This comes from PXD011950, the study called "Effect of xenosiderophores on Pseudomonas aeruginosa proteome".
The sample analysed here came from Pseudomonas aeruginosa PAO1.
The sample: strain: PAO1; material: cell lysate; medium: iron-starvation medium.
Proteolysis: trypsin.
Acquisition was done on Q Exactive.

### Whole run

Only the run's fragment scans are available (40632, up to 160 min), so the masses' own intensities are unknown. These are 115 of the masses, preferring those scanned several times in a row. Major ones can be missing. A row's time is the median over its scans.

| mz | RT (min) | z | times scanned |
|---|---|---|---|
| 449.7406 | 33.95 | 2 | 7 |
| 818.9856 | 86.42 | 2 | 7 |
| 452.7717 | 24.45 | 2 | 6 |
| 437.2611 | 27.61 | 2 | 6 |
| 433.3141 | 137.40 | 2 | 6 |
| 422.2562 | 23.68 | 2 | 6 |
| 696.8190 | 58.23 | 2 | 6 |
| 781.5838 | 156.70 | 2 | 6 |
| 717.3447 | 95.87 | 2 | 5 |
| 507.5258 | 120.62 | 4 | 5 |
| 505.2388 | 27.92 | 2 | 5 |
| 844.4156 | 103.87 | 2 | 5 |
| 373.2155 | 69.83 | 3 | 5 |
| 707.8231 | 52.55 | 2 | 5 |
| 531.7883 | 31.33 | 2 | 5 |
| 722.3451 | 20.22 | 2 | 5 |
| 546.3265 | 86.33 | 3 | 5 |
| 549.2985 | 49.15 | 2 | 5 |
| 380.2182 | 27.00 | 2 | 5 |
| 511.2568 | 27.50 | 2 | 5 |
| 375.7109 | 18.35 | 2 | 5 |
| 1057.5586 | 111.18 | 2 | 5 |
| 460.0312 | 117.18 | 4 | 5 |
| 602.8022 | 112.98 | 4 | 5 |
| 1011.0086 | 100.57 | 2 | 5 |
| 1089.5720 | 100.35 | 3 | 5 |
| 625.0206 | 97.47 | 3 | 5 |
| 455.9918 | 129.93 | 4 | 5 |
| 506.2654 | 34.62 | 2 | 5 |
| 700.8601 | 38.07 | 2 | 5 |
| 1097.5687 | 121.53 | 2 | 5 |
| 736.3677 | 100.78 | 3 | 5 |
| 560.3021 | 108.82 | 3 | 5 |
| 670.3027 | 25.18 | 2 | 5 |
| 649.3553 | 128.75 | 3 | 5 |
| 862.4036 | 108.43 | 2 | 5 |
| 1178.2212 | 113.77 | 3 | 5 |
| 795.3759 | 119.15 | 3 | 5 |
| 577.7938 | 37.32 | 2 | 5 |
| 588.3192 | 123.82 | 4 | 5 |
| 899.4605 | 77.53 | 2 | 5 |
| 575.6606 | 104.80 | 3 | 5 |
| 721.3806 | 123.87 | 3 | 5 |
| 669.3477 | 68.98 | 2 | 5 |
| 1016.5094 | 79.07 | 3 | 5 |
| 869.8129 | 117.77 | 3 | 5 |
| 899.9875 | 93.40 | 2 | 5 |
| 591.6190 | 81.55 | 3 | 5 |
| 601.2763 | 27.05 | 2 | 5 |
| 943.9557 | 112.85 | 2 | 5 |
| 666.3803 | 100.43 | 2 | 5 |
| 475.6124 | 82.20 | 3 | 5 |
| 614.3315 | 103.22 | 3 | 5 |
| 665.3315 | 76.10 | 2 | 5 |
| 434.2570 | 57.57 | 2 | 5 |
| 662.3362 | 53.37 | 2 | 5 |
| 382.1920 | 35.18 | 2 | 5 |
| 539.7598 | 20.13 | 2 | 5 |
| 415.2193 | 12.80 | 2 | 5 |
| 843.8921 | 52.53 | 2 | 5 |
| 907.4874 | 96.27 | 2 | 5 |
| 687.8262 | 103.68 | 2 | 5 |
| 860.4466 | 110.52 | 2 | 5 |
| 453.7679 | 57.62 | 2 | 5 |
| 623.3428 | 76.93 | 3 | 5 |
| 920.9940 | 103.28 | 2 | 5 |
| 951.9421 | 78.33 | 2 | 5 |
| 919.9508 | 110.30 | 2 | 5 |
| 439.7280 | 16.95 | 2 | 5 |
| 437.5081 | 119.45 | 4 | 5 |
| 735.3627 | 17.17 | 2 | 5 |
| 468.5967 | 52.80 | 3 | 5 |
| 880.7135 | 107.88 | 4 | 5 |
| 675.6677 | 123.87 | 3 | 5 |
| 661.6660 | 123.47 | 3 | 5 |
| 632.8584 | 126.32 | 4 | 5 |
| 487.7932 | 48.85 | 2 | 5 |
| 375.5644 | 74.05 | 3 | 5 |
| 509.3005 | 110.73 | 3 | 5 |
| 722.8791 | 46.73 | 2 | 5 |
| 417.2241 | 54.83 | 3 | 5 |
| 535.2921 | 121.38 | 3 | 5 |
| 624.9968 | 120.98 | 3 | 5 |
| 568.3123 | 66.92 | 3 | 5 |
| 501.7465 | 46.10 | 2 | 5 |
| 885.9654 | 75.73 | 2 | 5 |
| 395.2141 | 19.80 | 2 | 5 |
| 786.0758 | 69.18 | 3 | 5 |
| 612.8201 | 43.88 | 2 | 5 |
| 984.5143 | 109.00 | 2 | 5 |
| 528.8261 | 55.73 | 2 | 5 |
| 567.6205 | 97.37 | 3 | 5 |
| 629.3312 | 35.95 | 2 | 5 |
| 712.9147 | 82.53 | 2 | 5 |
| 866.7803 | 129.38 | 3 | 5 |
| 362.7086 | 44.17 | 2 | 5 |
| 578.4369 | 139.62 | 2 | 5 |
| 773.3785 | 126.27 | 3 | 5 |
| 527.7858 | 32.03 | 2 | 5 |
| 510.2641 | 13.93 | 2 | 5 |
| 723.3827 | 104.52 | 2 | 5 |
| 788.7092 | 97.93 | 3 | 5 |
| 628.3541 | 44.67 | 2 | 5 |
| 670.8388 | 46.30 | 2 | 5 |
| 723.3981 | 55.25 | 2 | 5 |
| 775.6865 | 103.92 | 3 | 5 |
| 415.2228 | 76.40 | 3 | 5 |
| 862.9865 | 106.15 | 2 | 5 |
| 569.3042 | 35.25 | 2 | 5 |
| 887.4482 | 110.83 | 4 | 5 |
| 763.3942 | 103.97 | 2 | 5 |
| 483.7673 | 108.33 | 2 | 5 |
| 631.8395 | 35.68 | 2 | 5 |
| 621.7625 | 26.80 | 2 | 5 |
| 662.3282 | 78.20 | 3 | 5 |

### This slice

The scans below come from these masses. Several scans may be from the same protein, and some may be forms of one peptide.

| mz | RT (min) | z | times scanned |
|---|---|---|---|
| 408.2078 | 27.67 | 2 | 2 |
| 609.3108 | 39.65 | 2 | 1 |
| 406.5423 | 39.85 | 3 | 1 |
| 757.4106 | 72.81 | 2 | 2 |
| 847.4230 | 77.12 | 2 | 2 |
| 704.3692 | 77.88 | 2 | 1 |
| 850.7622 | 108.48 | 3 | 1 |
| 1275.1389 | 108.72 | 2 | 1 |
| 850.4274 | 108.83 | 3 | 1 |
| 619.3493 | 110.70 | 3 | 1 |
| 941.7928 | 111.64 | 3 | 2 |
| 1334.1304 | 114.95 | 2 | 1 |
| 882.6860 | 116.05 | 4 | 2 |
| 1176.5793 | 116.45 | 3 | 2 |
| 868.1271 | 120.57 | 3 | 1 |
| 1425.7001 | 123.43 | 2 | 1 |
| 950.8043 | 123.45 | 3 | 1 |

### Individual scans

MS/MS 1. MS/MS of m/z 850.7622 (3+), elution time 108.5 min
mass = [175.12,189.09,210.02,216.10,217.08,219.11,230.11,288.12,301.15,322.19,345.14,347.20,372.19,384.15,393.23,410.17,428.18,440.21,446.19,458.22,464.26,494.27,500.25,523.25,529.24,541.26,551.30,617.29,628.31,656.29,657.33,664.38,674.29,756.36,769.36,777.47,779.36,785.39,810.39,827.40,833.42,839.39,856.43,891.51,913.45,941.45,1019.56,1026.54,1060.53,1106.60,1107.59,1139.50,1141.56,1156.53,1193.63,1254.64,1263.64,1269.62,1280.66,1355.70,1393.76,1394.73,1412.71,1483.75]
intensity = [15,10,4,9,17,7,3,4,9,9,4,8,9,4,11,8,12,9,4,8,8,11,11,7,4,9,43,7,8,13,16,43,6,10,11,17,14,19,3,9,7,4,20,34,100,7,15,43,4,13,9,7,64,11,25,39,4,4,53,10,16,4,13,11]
Fragment assignments: y1 +R at 175.12 | y2 +F at 322.19 | y3 +A at 393.23 | y4 +A at 464.26 | y5 +S at 551.30 | y6 +I at 664.38 | y7 +L at 777.47 | y8 +N at 891.51 | y9 +Q at 1019.56 | y10 +S at 1106.60 | y11 +S at 1193.63 | y12 +S at 1280.66 | y13 +I at 1393.76 | b3 +TAQ at 301.15 | b4 +A at 372.19 | b5 +Q at 500.25 | b6 +Q at 628.31 | b7 +Q at 756.36 | b8 +A at 827.40 | b9 +N at 941.45 | b11 +SQ at 1156.53 | b12 +I at 1269.62 | y12-NH3 at 1263.64 | b11-NH3 at 1139.50 | a9 at 913.45 | internal SQ at 216.10 | internal AF at 219.11 | internal SAA at 230.11
Peptide matches:
- TAQAQQQANSQISSSQNLISAAFR isolated at M+1 - 0.99

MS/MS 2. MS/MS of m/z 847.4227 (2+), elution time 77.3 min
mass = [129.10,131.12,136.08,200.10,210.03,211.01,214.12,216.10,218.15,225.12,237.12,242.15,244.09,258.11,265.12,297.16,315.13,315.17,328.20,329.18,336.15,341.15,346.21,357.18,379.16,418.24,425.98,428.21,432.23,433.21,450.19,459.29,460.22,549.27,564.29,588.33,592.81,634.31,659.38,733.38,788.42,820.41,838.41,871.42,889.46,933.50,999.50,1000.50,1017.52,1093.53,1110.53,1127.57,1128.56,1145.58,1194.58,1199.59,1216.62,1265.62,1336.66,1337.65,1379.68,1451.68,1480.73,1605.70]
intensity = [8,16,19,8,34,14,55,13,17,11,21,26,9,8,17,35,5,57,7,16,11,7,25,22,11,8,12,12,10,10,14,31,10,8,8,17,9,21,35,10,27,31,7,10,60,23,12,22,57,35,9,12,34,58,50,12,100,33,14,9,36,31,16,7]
Fragment assignments: y2 +AK at 218.15 | y3 +Q at 346.21 | y4 +L at 459.29 | y5 +E at 588.33 | y6 +A at 659.38 | y7 +E at 788.42 | y8 +T at 889.46 | y9 +Q at 1017.52 | y10 +Q at 1145.58 | y11 +A at 1216.62 | y12 +Y at 1379.68 | y13 +T at 1480.73 | b2 +VN at 214.12 | b3 +T at 315.17 | b5 +YA at 549.27 | y1-H2O at 129.10 | y3-H2O at 328.20 | y3-NH3 at 329.18 | y9-NH3 at 1000.50 | y10-H2O at 1127.57 | y10-NH3 at 1128.56 | y10-H2O^2 at 564.29 | y11-NH3 at 1199.59 | b3-H2O at 297.16 | b4-H2O at 460.22 | prec-H2O^2 at 838.41 | internal AQ at 200.10 | internal NT at 216.10 | internal TY-CO at 237.12 | internal LQ at 242.15 | internal TY at 265.12 | internal TYA at 336.15 | internal NTY at 379.16 | imm. Y at 136.08
Peptide matches:
- VNTYAQQTEAELQAK - 0.99

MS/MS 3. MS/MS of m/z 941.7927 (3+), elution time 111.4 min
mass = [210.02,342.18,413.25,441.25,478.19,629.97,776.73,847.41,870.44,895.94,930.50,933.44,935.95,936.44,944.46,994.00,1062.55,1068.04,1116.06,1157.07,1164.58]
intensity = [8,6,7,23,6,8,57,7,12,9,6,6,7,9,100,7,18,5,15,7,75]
Fragment assignments: y15^2 at 847.41 | y16^2 +P at 895.94 | y17^2 +P at 944.46 | y18^2 +V at 994.00 | y20^2 +PF at 1116.06 | y21^2 +P at 1164.58 | b9 at 936.44 | y17-NH3^2 at 935.95 | b5-H2O at 478.19 | internal PPF at 342.18 | internal PPFV at 441.25
Peptide matches:
- SSYGTPPFVPPGPSPYVGPGMQEYRR - 0.60

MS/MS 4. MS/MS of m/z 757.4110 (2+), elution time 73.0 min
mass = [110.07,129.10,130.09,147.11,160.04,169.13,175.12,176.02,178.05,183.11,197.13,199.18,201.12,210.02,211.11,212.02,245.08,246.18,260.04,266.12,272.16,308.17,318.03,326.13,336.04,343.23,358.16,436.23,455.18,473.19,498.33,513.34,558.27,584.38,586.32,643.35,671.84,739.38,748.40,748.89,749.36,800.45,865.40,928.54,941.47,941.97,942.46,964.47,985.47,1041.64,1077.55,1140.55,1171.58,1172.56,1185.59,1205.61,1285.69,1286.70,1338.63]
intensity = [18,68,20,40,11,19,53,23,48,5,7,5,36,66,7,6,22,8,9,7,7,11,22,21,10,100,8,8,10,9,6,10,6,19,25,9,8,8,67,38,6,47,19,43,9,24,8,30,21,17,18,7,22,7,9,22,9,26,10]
Fragment assignments: y1 +K at 147.11 | y2 +V at 246.18 | y3 +P at 343.23 | y5 +GL at 513.34 | y6 +A at 584.38 | y8 +SE at 800.45 | y9 +K at 928.54 | y10 +L at 1041.64 | y12 +DE at 1285.69 | y12^2 at 643.35 | b4 at 473.19 | b11 at 1171.58 | y1-H2O at 129.10 | y1-NH3 at 130.09 | b2-H2O at 211.11 | b3-H2O at 326.13 | b4-H2O at 455.18 | a2 at 201.12 | prec-H2O^2 at 748.40 | prec-NH3^2 at 748.89 | internal PV-CO at 169.13 | internal PV at 197.13 | internal DE at 245.08 | internal DEL at 358.16
Peptide matches:
- EVDELKSEAGLPVK - 0.99

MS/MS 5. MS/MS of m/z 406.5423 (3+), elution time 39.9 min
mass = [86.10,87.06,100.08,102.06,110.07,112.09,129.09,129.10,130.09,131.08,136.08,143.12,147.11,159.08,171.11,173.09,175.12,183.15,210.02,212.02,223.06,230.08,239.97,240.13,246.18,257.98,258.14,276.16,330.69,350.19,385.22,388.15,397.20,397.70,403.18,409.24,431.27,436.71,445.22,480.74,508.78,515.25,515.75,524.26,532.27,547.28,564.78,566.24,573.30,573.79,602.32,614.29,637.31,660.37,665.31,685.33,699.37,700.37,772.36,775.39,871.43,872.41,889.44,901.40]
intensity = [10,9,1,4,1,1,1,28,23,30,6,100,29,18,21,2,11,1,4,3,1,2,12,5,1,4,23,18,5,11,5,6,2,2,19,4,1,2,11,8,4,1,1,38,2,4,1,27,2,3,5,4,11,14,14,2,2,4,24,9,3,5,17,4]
Fragment assignments: y1 +K at 147.11 | y2 +E at 276.16 | y4 +RD at 547.28 | y5 +I at 660.37 | y5^2 at 330.69 | y6 +D at 775.39 | y7 +N at 889.44 | y7^2 at 445.22 | y8^2 +A at 480.74 | y9^2 +S at 524.26 | y10^2 +V at 573.79 | b2 +AV at 171.11 | b3 +S at 258.14 | y1-H2O at 129.10 | y1-NH3 at 130.09 | y7-H2O at 871.43 | y7-NH3 at 872.41 | y7-NH3^2 at 436.71 | y9-H2O^2 at 515.25 | y9-NH3^2 at 515.75 | y10-H2O^2 at 564.78 | b3-H2O at 240.13 | a2 at 143.12 | internal SA-CO at 131.08 | internal SA at 159.08 | internal ND at 230.08 | internal SAND at 388.15 | imm. L/I at 86.10 | imm. N at 87.06 | imm. E at 102.06 | imm. R-NH3 at 112.09
Peptide matches:
- AVSANDIRDEK - 0.99

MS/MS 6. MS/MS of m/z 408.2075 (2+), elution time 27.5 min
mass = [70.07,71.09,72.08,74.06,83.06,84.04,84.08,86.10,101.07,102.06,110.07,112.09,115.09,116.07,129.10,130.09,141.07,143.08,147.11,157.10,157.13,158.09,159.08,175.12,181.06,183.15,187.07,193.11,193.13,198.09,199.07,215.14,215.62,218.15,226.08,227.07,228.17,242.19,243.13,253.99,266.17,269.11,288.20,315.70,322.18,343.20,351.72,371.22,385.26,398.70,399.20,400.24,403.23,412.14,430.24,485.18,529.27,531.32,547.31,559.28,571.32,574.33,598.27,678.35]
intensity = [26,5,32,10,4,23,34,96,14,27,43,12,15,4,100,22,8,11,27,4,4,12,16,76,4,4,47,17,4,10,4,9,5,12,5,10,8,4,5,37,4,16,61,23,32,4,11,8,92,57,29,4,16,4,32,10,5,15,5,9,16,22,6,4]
Fragment assignments: y1 +K at 147.11 | y2 +A at 218.15 | y5 +SEL at 547.31 | y6 +M at 678.35 | b2 +HM at 269.11 | b4 +SE at 485.18 | b5 +L at 598.27 | y1-H2O at 129.10 | y1-NH3 at 130.09 | prec-H2O^2 at 399.20 | imm. E-H2O at 84.04 | imm. K-NH3 at 84.08 | imm. L/I at 86.10 | imm. E at 102.06 | imm. H at 110.07
Peptide matches:
- HMSELAK - 0.95

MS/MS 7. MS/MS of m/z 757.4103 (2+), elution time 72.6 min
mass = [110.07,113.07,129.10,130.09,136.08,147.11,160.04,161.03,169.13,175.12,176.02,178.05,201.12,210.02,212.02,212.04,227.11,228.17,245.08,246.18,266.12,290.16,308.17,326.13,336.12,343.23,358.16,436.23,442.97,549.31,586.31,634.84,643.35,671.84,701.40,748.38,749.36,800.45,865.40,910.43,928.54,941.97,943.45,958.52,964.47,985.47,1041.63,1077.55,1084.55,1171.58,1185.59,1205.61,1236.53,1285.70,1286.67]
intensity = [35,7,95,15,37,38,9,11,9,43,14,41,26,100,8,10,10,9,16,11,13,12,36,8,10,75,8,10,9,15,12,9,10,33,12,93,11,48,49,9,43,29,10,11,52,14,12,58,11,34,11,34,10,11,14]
Same precursor as scan 4 and at about the same time. Recurring here: that scan's y1, y2, y3, y8, y9, y10, y12 and y12^2.
Fragment assignments: y1 +K at 147.11 | y2 +V at 246.18 | y3 +P at 343.23 | y8 at 800.45 | y9 +K at 928.54 | y10 +L at 1041.63 | y12 +DE at 1285.70 | y12^2 at 643.35 | b11 at 1171.58 | y1-H2O at 129.10 | y1-NH3 at 130.09 | y2-H2O at 228.17 | y12-NH3^2 at 634.84 | b3-H2O at 326.13 | a2 at 201.12 | internal DEL at 358.16
Peptide matches:
- EVDELKSEAGLPVK - 0.99

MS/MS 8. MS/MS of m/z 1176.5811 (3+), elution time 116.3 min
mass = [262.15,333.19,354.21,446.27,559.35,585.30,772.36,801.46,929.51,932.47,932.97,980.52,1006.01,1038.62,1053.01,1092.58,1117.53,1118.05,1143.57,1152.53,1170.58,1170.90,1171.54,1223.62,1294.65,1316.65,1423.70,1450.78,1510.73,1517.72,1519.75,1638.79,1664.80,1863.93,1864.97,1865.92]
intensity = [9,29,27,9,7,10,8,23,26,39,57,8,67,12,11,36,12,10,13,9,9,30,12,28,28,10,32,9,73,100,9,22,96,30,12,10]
Fragment assignments: y2 +SR at 262.15 | y3 +A at 333.19 | y4 +L at 446.27 | y5 +L at 559.35 | y7 +NQ at 801.46 | y8 +Q at 929.51 | y9 +Y at 1092.58 | y10 +M at 1223.62 | y11 +A at 1294.65 | y12 +E at 1423.70 | y13 +S at 1510.73 | y16 +PQK at 1863.93 | y16^2 at 932.47 | y17^2 +F at 1006.01 | b5 at 585.30 | b9 at 980.52 | b10 +Y at 1143.57 | b14 at 1517.72 | b15 +F at 1664.80 | b19^2 at 1053.01 | b20^2 +E at 1117.53 | prec-H2O^3 at 1170.58 | prec-NH3^3 at 1170.90 | internal PQK at 354.21 | y16^2 isotope at 932.97
Peptide matches:
- AIEDRPANLYTASDFPQKSEAMYQNQLLASR - 0.99

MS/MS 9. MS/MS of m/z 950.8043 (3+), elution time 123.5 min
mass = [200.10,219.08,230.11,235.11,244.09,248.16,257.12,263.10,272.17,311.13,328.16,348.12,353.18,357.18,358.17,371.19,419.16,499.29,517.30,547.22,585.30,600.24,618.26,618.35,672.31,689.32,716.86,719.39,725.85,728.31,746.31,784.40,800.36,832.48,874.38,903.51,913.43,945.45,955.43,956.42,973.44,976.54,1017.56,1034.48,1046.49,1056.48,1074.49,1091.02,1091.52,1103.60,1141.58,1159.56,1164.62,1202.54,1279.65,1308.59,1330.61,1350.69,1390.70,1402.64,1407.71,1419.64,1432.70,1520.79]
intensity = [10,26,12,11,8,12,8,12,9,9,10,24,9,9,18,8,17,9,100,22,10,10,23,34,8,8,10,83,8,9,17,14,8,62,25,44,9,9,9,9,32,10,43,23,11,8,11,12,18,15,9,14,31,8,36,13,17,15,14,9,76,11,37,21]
Fragment assignments: y2 +TK at 248.16 | y5 +PTA at 517.30 | y6 +T at 618.35 | y7 +T at 719.39 | y8 +I at 832.48 | y9 +A at 903.51 | y10 +N at 1017.56 | y11 +F at 1164.62 | y12 +D at 1279.65 | y13 +A at 1350.69 | y14 +G at 1407.71 | y15 +L at 1520.79 | b2 +SM at 219.08 | b3 +E at 348.12 | b4 +A at 419.16 | b5 +Q at 547.22 | b6 +A at 618.26 | b7 +Q at 746.31 | b8 +Q at 874.38 | b9 +V at 973.44 | b10 +T at 1074.49 | b11 +Q at 1202.54 | b12 +Q at 1330.61 | y5-H2O at 499.29 | b6-H2O at 600.24 | b9-H2O at 955.43 | b9-NH3 at 956.42 | b10-H2O at 1056.48 | a9 at 945.45 | a10 at 1046.49 | internal AQ at 200.10 | internal TQ at 230.11 | internal DF-CO at 235.11 | internal GAD at 244.09 | internal QQ at 257.12 | internal DF at 263.10 | internal QAQ at 328.16 | internal LGAD at 357.18 | internal TQQ at 358.17 | internal TPTA at 371.19
Peptide matches:
- SMEAQAQQVTQQLGADFNAITTPTATK - 0.99

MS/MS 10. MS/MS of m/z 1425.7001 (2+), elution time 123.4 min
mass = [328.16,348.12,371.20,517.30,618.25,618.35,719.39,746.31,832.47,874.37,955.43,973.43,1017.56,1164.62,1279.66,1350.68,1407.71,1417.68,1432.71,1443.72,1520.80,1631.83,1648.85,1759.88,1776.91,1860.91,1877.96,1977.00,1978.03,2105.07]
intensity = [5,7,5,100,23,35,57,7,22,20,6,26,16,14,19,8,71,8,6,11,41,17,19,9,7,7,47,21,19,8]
Same neutral mass as scan 9, in a different charge state and at about the same time. Shared peaks include scan 9's y7, y8, y10, y11, y12, y13, y14 and y15.
Fragment assignments: y5 at 517.30 | y6 +T at 618.35 | y7 +T at 719.39 | y8 +I at 832.47 | y10 +NA at 1017.56 | y11 +F at 1164.62 | y12 +D at 1279.66 | y13 +A at 1350.68 | y14 +G at 1407.71 | y15 +L at 1520.80 | y16 +Q at 1648.85 | y17 +Q at 1776.91 | y18 +T at 1877.96 | y19 +V at 1977.00 | y20 +Q at 2105.07 | b3 +SME at 348.12 | b6 +AQA at 618.25 | b7 +Q at 746.31 | b8 +Q at 874.37 | b9 +V at 973.43 | y16-NH3 at 1631.83 | y17-NH3 at 1759.88 | y18-NH3 at 1860.91 | b9-H2O at 955.43 | internal QAQ at 328.16
Peptide matches:
- SMEAQAQQVTQQLGADFNAITTPTATK - 0.99

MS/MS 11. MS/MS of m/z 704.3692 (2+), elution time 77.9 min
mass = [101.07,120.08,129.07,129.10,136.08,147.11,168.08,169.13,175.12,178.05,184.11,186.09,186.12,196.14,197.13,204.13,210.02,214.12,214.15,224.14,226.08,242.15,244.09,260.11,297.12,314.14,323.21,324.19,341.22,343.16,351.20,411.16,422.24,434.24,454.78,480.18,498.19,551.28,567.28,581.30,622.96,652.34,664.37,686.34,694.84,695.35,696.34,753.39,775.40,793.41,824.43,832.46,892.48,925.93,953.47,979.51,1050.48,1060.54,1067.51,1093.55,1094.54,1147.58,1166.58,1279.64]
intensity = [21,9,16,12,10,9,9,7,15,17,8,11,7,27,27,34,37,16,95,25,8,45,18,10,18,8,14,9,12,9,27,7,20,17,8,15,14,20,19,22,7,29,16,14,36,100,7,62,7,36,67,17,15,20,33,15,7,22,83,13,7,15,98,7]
Fragment assignments: y1 +R at 175.12 | y4 +STA at 434.24 | y5 +F at 581.30 | y6 +A at 652.34 | y7 +T at 753.39 | y8 +A at 824.43 | y9 +E at 953.47 | y10 +N at 1067.51 | y11 +V at 1166.58 | b2 +QI at 242.15 | b3 +V at 341.22 | y10-NH3 at 1050.48 | b2-H2O at 224.14 | b3-H2O at 323.21 | b3-NH3 at 324.19 | b5-NH3 at 567.28 | a1 at 101.07 | a2 at 214.15 | prec-H2O^2 at 695.35 | internal NE-H2O at 226.08 | internal NE at 244.09 | internal VNE at 343.16 | imm. F at 120.08
Peptide matches:
- QIVNEATAFSTAR - 0.90

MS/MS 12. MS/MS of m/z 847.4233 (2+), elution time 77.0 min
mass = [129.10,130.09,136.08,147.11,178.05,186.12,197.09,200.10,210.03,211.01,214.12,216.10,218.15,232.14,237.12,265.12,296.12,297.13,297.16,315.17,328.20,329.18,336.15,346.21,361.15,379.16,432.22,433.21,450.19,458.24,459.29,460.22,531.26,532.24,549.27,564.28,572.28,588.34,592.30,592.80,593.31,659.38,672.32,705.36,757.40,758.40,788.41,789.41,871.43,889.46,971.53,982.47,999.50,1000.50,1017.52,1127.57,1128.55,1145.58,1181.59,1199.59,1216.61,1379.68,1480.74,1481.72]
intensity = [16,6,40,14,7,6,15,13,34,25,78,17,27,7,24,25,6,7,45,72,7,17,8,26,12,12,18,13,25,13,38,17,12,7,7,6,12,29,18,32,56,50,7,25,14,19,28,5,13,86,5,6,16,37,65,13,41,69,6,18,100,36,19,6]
Same precursor as scan 2 and at about the same time. The peaks in common include that scan's y6, y7, y8, y9, y10, y11, y12 and y13.
Fragment assignments: y1 +K at 147.11 | y2 +A at 218.15 | y3 +Q at 346.21 | y4 +L at 459.29 | y5 +E at 588.34 | y6 +A at 659.38 | y7 +E at 788.41 | y8 +T at 889.46 | y9 +Q at 1017.52 | y10 +Q at 1145.58 | y11 +A at 1216.61 | y12 +Y at 1379.68 | y13 +T at 1480.74 | b2 +VN at 214.12 | b3 +T at 315.17 | b5 +YA at 549.27 | y1-H2O at 129.10 | y1-NH3 at 130.09 | y3-H2O at 328.20 | y3-NH3 at 329.18 | y9-H2O at 999.50 | y9-NH3 at 1000.50 | y10-H2O at 1127.57 | y10-NH3 at 1128.55 | y10-H2O^2 at 564.28 | y11-NH3 at 1199.59 | b2-NH3 at 197.09 | b3-H2O at 297.16 | b4-H2O at 460.22 | b5-H2O at 531.26 | b5-NH3 at 532.24 | a2 at 186.12 | internal AQ at 200.10 | internal NT at 216.10 | internal TY-CO at 237.12 | internal TY at 265.12 | internal TYA at 336.15 | internal NTY-H2O at 361.15 | internal NTY at 379.16 | imm. Y at 136.08
Peptide matches:
- VNTYAQQTEAELQAK - 0.99

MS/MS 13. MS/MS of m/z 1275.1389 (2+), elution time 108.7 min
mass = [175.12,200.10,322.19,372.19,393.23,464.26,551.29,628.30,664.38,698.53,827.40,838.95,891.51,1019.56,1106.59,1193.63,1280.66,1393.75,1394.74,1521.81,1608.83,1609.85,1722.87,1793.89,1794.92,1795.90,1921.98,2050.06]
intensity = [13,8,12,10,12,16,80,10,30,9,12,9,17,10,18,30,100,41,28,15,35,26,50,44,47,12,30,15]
Fragment assignments: y1 +R at 175.12 | y2 +F at 322.19 | y3 +A at 393.23 | y4 +A at 464.26 | y5 +S at 551.29 | y6 +I at 664.38 | y8 +NL at 891.51 | y9 +Q at 1019.56 | y10 +S at 1106.59 | y11 +S at 1193.63 | y12 +S at 1280.66 | y13 +I at 1393.75 | y14 +Q at 1521.81 | y15 +S at 1608.83 | y16 +N at 1722.87 | y17 +A at 1793.89 | y18 +Q at 1921.98 | y19 +Q at 2050.06 | b4 at 372.19 | b6 +QQ at 628.30 | b8 +QA at 827.40 | internal AQ at 200.10
Peptide matches:
- TAQAQQQANSQISSSQNLISAAFR - 0.99

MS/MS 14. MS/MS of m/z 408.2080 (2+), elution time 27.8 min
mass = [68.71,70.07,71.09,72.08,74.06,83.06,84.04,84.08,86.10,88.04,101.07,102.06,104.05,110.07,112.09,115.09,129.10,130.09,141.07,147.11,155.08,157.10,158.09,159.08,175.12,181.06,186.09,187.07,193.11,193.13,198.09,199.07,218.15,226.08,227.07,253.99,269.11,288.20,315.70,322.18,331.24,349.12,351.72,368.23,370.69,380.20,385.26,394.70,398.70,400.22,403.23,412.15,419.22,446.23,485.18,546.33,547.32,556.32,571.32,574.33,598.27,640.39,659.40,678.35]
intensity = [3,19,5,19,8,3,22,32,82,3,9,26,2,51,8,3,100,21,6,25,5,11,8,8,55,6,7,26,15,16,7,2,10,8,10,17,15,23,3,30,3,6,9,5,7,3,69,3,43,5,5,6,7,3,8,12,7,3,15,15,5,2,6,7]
Same precursor as scan 6 and at about the same time. Recurring here: scan 6's b2, b4, b5, y1, y2 and y6.
Fragment assignments: y1 +K at 147.11 | y2 +A at 218.15 | y3 +L at 331.24 | y6 +MSE at 678.35 | b2 +HM at 269.11 | b4 +SE at 485.18 | b5 +L at 598.27 | y1-H2O at 129.10 | y1-NH3 at 130.09 | imm. E-H2O at 84.04 | imm. K-NH3 at 84.08 | imm. L/I at 86.10 | imm. E at 102.06 | imm. M at 104.05 | imm. H at 110.07
Peptide matches:
- HMSELAK - 0.95

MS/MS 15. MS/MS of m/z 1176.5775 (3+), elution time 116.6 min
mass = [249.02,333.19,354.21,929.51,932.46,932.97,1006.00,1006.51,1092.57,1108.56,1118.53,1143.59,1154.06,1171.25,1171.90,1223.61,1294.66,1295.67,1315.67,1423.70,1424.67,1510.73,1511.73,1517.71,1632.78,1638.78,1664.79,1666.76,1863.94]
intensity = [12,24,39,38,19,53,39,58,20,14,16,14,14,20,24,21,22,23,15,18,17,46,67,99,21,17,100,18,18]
Same precursor as scan 8 and at about the same time. Shared peaks include scan 8's y9, y10, y11, y12, y13, y16, y16^2 and y17^2.
Fragment assignments: y3 +ASR at 333.19 | y8 at 929.51 | y9 +Y at 1092.57 | y10 +M at 1223.61 | y11 +A at 1294.66 | y12 +E at 1423.70 | y13 +S at 1510.73 | y16 +PQK at 1863.94 | y16^2 at 932.46 | y17^2 +F at 1006.00 | b10 at 1143.59 | b12 +TA at 1315.67 | b14 +SD at 1517.71 | b15 +F at 1664.79 | y17^2 isotope at 1006.51 | y11 isotope at 1295.67 | y13 isotope at 1511.73
Peptide matches:
- AIEDRPANLYTASDFPQKSEAMYQNQLLASR - 0.90

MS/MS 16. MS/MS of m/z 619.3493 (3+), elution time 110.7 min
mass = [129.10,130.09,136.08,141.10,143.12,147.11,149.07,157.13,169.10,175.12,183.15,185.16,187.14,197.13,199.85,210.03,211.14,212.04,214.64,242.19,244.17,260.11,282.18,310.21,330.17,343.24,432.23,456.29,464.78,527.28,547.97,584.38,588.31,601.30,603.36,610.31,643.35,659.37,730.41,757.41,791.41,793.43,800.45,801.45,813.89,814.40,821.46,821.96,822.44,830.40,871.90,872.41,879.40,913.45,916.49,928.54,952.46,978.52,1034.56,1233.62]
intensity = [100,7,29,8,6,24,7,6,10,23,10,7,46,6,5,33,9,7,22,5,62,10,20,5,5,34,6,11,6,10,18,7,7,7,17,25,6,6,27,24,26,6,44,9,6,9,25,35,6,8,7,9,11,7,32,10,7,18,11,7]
Against scan 4, the neutral mass is about 342.22 Da heavier. Recurring here: scan 4's y1, y6, y8, y9 and y12^2.
Fragment assignments: y1 +K at 147.11 | y6 at 584.38 | y8 +SE at 800.45 | y9 +K at 928.54 | y9^2 at 464.78 | y12^2 +DEL at 643.35 | y15^2 +KEV at 821.46 | y15^3 at 547.97 | b3 +TLK at 343.24 | b14^2 at 757.41 | y1-H2O at 129.10 | y1-NH3 at 130.09 | b2-H2O at 197.13 | a2 at 187.14 | internal LPV at 310.21 | y15^2 isotope at 821.96
Peptide matches:
- TLKEVDELKSEAGLPVK - 0.99

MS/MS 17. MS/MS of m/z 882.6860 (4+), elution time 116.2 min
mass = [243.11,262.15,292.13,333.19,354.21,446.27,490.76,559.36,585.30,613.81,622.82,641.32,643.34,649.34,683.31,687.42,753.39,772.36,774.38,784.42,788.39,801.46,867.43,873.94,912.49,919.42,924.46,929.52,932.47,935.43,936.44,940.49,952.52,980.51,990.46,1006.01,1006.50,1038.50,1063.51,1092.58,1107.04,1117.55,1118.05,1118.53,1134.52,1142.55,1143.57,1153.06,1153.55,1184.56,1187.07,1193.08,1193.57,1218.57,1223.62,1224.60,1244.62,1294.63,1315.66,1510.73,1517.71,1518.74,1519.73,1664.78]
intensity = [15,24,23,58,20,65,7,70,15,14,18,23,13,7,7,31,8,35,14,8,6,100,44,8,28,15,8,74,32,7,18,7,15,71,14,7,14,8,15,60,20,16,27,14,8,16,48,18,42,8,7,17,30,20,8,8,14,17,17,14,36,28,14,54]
The same neutral mass as scan 15, in a different charge state and at about the same time. Recurring here: scan 15's b15, y3, y8, y9, y10, y13, y16^2 and y17^2.
Fragment assignments: y2 +SR at 262.15 | y3 +A at 333.19 | y4 +L at 446.27 | y5 +L at 559.36 | y6 +Q at 687.42 | y7 +N at 801.46 | y8 +Q at 929.52 | y9 +Y at 1092.58 | y10 +M at 1223.62 | y13 +SEA at 1510.73 | y16^2 +PQK at 932.47 | y17^2 +F at 1006.01 | y18^2 +D at 1063.51 | y19^2 +S at 1107.04 | y20^2 +A at 1142.55 | y21^2 +T at 1193.08 | b5 at 585.30 | b7 +PA at 753.39 | b8 +N at 867.43 | b9 +L at 980.51 | b9^2 at 490.76 | b10 +Y at 1143.57 | b11 +T at 1244.62 | b11^2 at 622.82 | b12 +A at 1315.66 | b14 +SD at 1517.71 | b15 +F at 1664.78 | b20^2 at 1117.55 | b21^2 +A at 1153.06 | b22^2 +M at 1218.57 | b26^3 at 990.46 | b30^3 at 1118.53 | y7-NH3 at 784.42 | y8-NH3 at 912.49 | y21-NH3^2 at 1184.56 | b11-H2O^2 at 613.81 | b12-H2O^2 at 649.34 | b17-H2O^2 at 936.44 | a9 at 952.52 | internal QN at 243.11 | internal YQ at 292.13 | internal PQK at 354.21 | internal PQKSEA at 641.32 | b20^2 isotope at 1118.05 | b21^2 isotope at 1153.55 | y21^2 isotope at 1193.57
Peptide matches:
- AIEDRPANLYTASDFPQKSEAMYQNQLLASR - 0.99

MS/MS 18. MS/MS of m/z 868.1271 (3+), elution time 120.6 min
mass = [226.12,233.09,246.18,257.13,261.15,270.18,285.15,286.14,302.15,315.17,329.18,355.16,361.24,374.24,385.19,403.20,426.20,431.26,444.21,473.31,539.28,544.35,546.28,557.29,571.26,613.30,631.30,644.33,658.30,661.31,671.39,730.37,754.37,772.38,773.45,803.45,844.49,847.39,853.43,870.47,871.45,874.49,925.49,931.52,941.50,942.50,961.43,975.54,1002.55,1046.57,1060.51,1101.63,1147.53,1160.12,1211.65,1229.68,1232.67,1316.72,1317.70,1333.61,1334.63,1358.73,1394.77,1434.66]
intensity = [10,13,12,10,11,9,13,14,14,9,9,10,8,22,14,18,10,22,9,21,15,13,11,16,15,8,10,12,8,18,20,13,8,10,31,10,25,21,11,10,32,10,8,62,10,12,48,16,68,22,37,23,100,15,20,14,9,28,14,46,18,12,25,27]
Fragment assignments: y2 +VK at 246.18 | y3 +Q at 374.24 | y4 +V at 473.31 | y5 +A at 544.35 | y7 +TQ at 773.45 | y8 +A at 844.49 | y9 +S at 931.52 | y10 +A at 1002.55 | y11 +V at 1101.63 | y13 +GA at 1229.68 | y14 +S at 1316.72 | b3 +AVD at 286.14 | b5 +AS at 444.21 | b6 +L at 557.29 | b7 +S at 644.33 | b8 +Q at 772.38 | b9 +V at 871.45 | b5-H2O at 426.20 | b6-H2O at 539.28 | b8-H2O at 754.37 | b9-H2O at 853.43 | internal SQV at 315.17 | internal LSQ at 329.18
Peptide matches:
- AVDASLSQVSTQVSGAVASATQAVQVK - 0.99
Probable co-eluting peptide: GLMTWSVNWDDGLNK (2+, m/z 868.41): y2 at 261.15 | b3 at 302.15 | b4 at 403.20 | y4 at 431.26 | y5 at 546.28 | y6 at 661.31 | y7 at 847.39 | y8 at 961.43 | y9 at 1060.51 | y10 at 1147.53 | y11 at 1333.61 | y12 at 1434.66

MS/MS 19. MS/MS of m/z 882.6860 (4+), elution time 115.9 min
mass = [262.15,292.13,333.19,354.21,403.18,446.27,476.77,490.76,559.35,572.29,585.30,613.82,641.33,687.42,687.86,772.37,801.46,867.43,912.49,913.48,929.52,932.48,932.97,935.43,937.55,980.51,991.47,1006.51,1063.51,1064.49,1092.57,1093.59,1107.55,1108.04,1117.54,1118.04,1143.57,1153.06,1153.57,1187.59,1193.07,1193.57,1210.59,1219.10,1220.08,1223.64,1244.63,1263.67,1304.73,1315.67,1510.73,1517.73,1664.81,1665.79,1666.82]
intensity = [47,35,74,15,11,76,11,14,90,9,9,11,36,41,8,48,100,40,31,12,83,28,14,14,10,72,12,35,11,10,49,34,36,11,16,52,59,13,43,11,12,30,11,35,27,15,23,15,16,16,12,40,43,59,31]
The same precursor as scan 17 and at about the same time. Shared peaks include that scan's y7, y8, y9, y10, y13, y16^2, y18^2 and y21^2.
Fragment assignments: y2 +SR at 262.15 | y3 +A at 333.19 | y4 +L at 446.27 | y5 +L at 559.35 | y6 +Q at 687.42 | y7 +N at 801.46 | y8 +Q at 929.52 | y9 +Y at 1092.57 | y10 +M at 1223.64 | y13 +SEA at 1510.73 | y16^2 +PQK at 932.48 | y18^2 +DF at 1063.51 | y21^2 +TAS at 1193.07 | b5 at 585.30 | b8 +PAN at 867.43 | b9 +L at 980.51 | b9^2 at 490.76 | b10 +Y at 1143.57 | b10^2 at 572.29 | b11 +T at 1244.63 | b12 +A at 1315.67 | b14 +SD at 1517.73 | b15 +F at 1664.81 | b20^2 at 1117.54 | b21^2 +A at 1153.06 | y8-NH3 at 912.49 | b11-H2O^2 at 613.82 | internal YQ at 292.13 | internal PQK at 354.21 | y21^2 isotope at 1193.57
Peptide matches:
- AIEDRPANLYTASDFPQKSEAMYQNQLLASR - 0.99

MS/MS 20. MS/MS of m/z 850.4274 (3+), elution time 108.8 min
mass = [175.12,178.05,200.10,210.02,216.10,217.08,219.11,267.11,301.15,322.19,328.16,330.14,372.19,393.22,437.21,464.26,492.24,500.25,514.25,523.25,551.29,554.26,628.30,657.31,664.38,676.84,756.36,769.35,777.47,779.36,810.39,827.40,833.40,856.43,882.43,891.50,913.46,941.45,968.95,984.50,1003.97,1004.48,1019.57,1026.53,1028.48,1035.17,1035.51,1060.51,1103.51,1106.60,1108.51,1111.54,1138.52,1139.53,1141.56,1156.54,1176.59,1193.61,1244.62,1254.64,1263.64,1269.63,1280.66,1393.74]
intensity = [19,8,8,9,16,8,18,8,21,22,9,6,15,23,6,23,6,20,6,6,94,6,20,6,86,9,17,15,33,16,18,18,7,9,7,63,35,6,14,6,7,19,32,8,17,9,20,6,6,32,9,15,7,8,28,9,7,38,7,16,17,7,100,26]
Same neutral mass as scan 13, in a different charge state and at about the same time. The peaks in common include scan 13's y5, y6, y8, y9, y10, y11, y12 and y13.
Fragment assignments: y1 +R at 175.12 | y2 +F at 322.19 | y3 +A at 393.22 | y4 +A at 464.26 | y5 +S at 551.29 | y6 +I at 664.38 | y7 +L at 777.47 | y8 +N at 891.50 | y9 +Q at 1019.57 | y10 +S at 1106.60 | y11 +S at 1193.61 | y12 +S at 1280.66 | y13 +I at 1393.74 | b3 +TAQ at 301.15 | b4 +A at 372.19 | b5 +Q at 500.25 | b6 +Q at 628.30 | b7 +Q at 756.36 | b8 +A at 827.40 | b9 +N at 941.45 | b10 +S at 1028.48 | b11 +Q at 1156.54 | b12 +I at 1269.63 | y11-NH3 at 1176.59 | y12-NH3 at 1263.64 | b11-H2O at 1138.52 | internal AQ at 200.10 | internal SQ at 216.10 | internal AF at 219.11 | internal QAQ at 328.16 | b11-H2O isotope at 1139.53
Peptide matches:
- TAQAQQQANSQISSSQNLISAAFR - 0.99
Probable co-eluting peptide: SEAGTLDLGAQYFTAR (2+, m/z 850.42): b2 at 217.08 | y7 at 856.43 | y8 at 913.46 | y9 at 1026.53 | y10 at 1141.56

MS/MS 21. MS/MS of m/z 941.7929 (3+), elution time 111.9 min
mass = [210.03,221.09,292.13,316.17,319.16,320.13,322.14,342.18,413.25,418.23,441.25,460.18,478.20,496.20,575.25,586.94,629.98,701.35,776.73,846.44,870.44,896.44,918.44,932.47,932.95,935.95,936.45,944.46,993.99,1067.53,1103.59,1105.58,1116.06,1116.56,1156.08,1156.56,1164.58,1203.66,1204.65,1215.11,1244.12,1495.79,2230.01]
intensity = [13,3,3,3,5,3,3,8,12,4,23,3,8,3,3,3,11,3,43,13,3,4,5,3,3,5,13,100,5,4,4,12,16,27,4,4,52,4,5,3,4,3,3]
Fragment assignments: y17^2 at 944.46 | y18^2 +V at 993.99 | y19^2 +F at 1067.53 | y20^2 +P at 1116.06 | y21^2 +P at 1164.58 | y22^2 +T at 1215.11 | b5 at 496.20 | b9 at 936.45 | y17-NH3^2 at 935.95 | y21-NH3^2 at 1156.08 | b3-H2O at 320.13 | b5-H2O at 478.20 | b6-H2O at 575.25 | b9-H2O at 918.44 | internal YG at 221.09 | internal YGT at 322.14 | internal PPF at 342.18 | internal PPFV at 441.25 | y20^2 isotope at 1116.56
Peptide matches:
- SSYGTPPFVPPGPSPYVGPGMQEYRR - 0.60

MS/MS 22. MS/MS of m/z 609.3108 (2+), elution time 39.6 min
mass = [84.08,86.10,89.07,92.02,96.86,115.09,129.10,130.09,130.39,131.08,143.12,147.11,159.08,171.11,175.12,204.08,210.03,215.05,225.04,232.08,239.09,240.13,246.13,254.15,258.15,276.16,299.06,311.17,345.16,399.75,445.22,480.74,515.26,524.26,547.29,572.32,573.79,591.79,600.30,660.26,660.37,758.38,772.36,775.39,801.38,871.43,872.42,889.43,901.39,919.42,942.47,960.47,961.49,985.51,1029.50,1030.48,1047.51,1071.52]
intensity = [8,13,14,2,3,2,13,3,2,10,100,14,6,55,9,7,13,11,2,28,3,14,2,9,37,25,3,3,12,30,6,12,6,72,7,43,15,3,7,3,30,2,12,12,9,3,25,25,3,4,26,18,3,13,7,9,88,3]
The same neutral mass as scan 5, at another charge and at about the same time. Recurring here: scan 5's y4, y5, y6, y7, y7^2, y8^2, y9^2 and y10^2.
Fragment assignments: y1 +K at 147.11 | y2 +E at 276.16 | y4 +RD at 547.29 | y5 +I at 660.37 | y6 +D at 775.39 | y7 +N at 889.43 | y7^2 at 445.22 | y8 +A at 960.47 | y8^2 at 480.74 | y9 +S at 1047.51 | y9^2 at 524.26 | y10^2 +V at 573.79 | b2 +AV at 171.11 | b3 +S at 258.15 | b9 at 942.47 | b10 +E at 1071.52 | y1-H2O at 129.10 | y1-NH3 at 130.09 | y7-H2O at 871.43 | y9-H2O at 1029.50 | y9-NH3 at 1030.48 | y9-H2O^2 at 515.26 | b3-H2O at 240.13 | b4-H2O at 311.17 | a2 at 143.12 | prec-H2O^2 at 600.30 | internal SA-CO at 131.08 | internal SA at 159.08 | imm. K-NH3 at 84.08 | imm. L/I at 86.10
Peptide matches:
- AVSANDIRDEK - 0.99

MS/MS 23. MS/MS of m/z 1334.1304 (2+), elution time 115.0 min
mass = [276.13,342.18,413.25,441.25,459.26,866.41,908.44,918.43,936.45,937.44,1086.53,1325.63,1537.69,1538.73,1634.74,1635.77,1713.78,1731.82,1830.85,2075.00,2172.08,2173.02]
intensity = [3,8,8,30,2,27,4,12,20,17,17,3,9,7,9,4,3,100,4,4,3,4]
Fragment assignments: y8 at 937.44 | y14 at 1537.69 | y15 +P at 1634.74 | y16 +P at 1731.82 | y16^2 at 866.41 | y17 +V at 1830.85 | y19 +PF at 2075.00 | y20 +P at 2172.08 | y20^2 at 1086.53 | b9 at 936.45 | y16-H2O at 1713.78 | b9-H2O at 918.43 | prec-NH3^2 at 1325.63 | internal PPF at 342.18 | internal PPFV at 441.25
Peptide matches:
- SSYGTPPFVPPGPSPYVGPGMQEYR - 0.90

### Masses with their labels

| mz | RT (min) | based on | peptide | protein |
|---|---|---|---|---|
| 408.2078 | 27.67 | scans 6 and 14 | HMSELAK | Pyocin protein (Q9HXE0) |
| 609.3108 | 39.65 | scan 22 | AVSANDIRDEK | Pyocin protein (Q9HXE0) |
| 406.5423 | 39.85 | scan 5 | AVSANDIRDEK | Pyocin protein (Q9HXE0) |
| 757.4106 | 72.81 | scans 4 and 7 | EVDELKSEAGLPVK | Pyocin protein (Q9HXE0) |
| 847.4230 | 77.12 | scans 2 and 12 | VNTYAQQTEAELQAK | Pyocin protein (Q9HXE0) |
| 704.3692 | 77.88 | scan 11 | QIVNEATAFSTAR | Pyocin protein (Q9HXE0) |
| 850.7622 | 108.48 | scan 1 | TAQAQQQANSQISSSQNLISAAFR isolated at M+1 | Pyocin protein (Q9HXE0) |
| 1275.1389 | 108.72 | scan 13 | TAQAQQQANSQISSSQNLISAAFR | Pyocin protein (Q9HXE0) |
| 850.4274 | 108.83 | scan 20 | TAQAQQQANSQISSSQNLISAAFR | Pyocin protein (Q9HXE0) |
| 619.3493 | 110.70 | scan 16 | TLKEVDELKSEAGLPVK | Pyocin protein (Q9HXE0) |
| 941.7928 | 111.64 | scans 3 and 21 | SSYGTPPFVPPGPSPYVGPGMQEYRR (uncertain) | Pyocin protein (Q9HXE0), if the peptide is right |
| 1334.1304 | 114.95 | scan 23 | SSYGTPPFVPPGPSPYVGPGMQEYR | Pyocin protein (Q9HXE0) |
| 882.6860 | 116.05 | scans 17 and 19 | AIEDRPANLYTASDFPQKSEAMYQNQLLASR | Pyocin protein (Q9HXE0) |
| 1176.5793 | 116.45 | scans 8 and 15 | AIEDRPANLYTASDFPQKSEAMYQNQLLASR | Pyocin protein (Q9HXE0) |
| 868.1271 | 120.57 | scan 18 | AVDASLSQVSTQVSGAVASATQAVQVK | Pyocin protein (Q9HXE0) |
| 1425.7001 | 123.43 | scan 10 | SMEAQAQQVTQQLGADFNAITTPTATK | Pyocin protein (Q9HXE0) |
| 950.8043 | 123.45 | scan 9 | SMEAQAQQVTQQLGADFNAITTPTATK | Pyocin protein (Q9HXE0) |

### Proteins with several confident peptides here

- Scans 1, 2, 4, 5, 6, 7, 8, 9, 10, 11, 12, 13, 14, 15, 16, 17, 18, 19, 20, 22 and 23: 11 peptides of Pyocin protein (PA3866, Q9HXE0). These scans cover residues 44-68, 89-116, 132-162, 172-178, 205-231, 238-288, 312-324 and 377-391 of its 764 residues. Scans 3 and 21 may belong here too.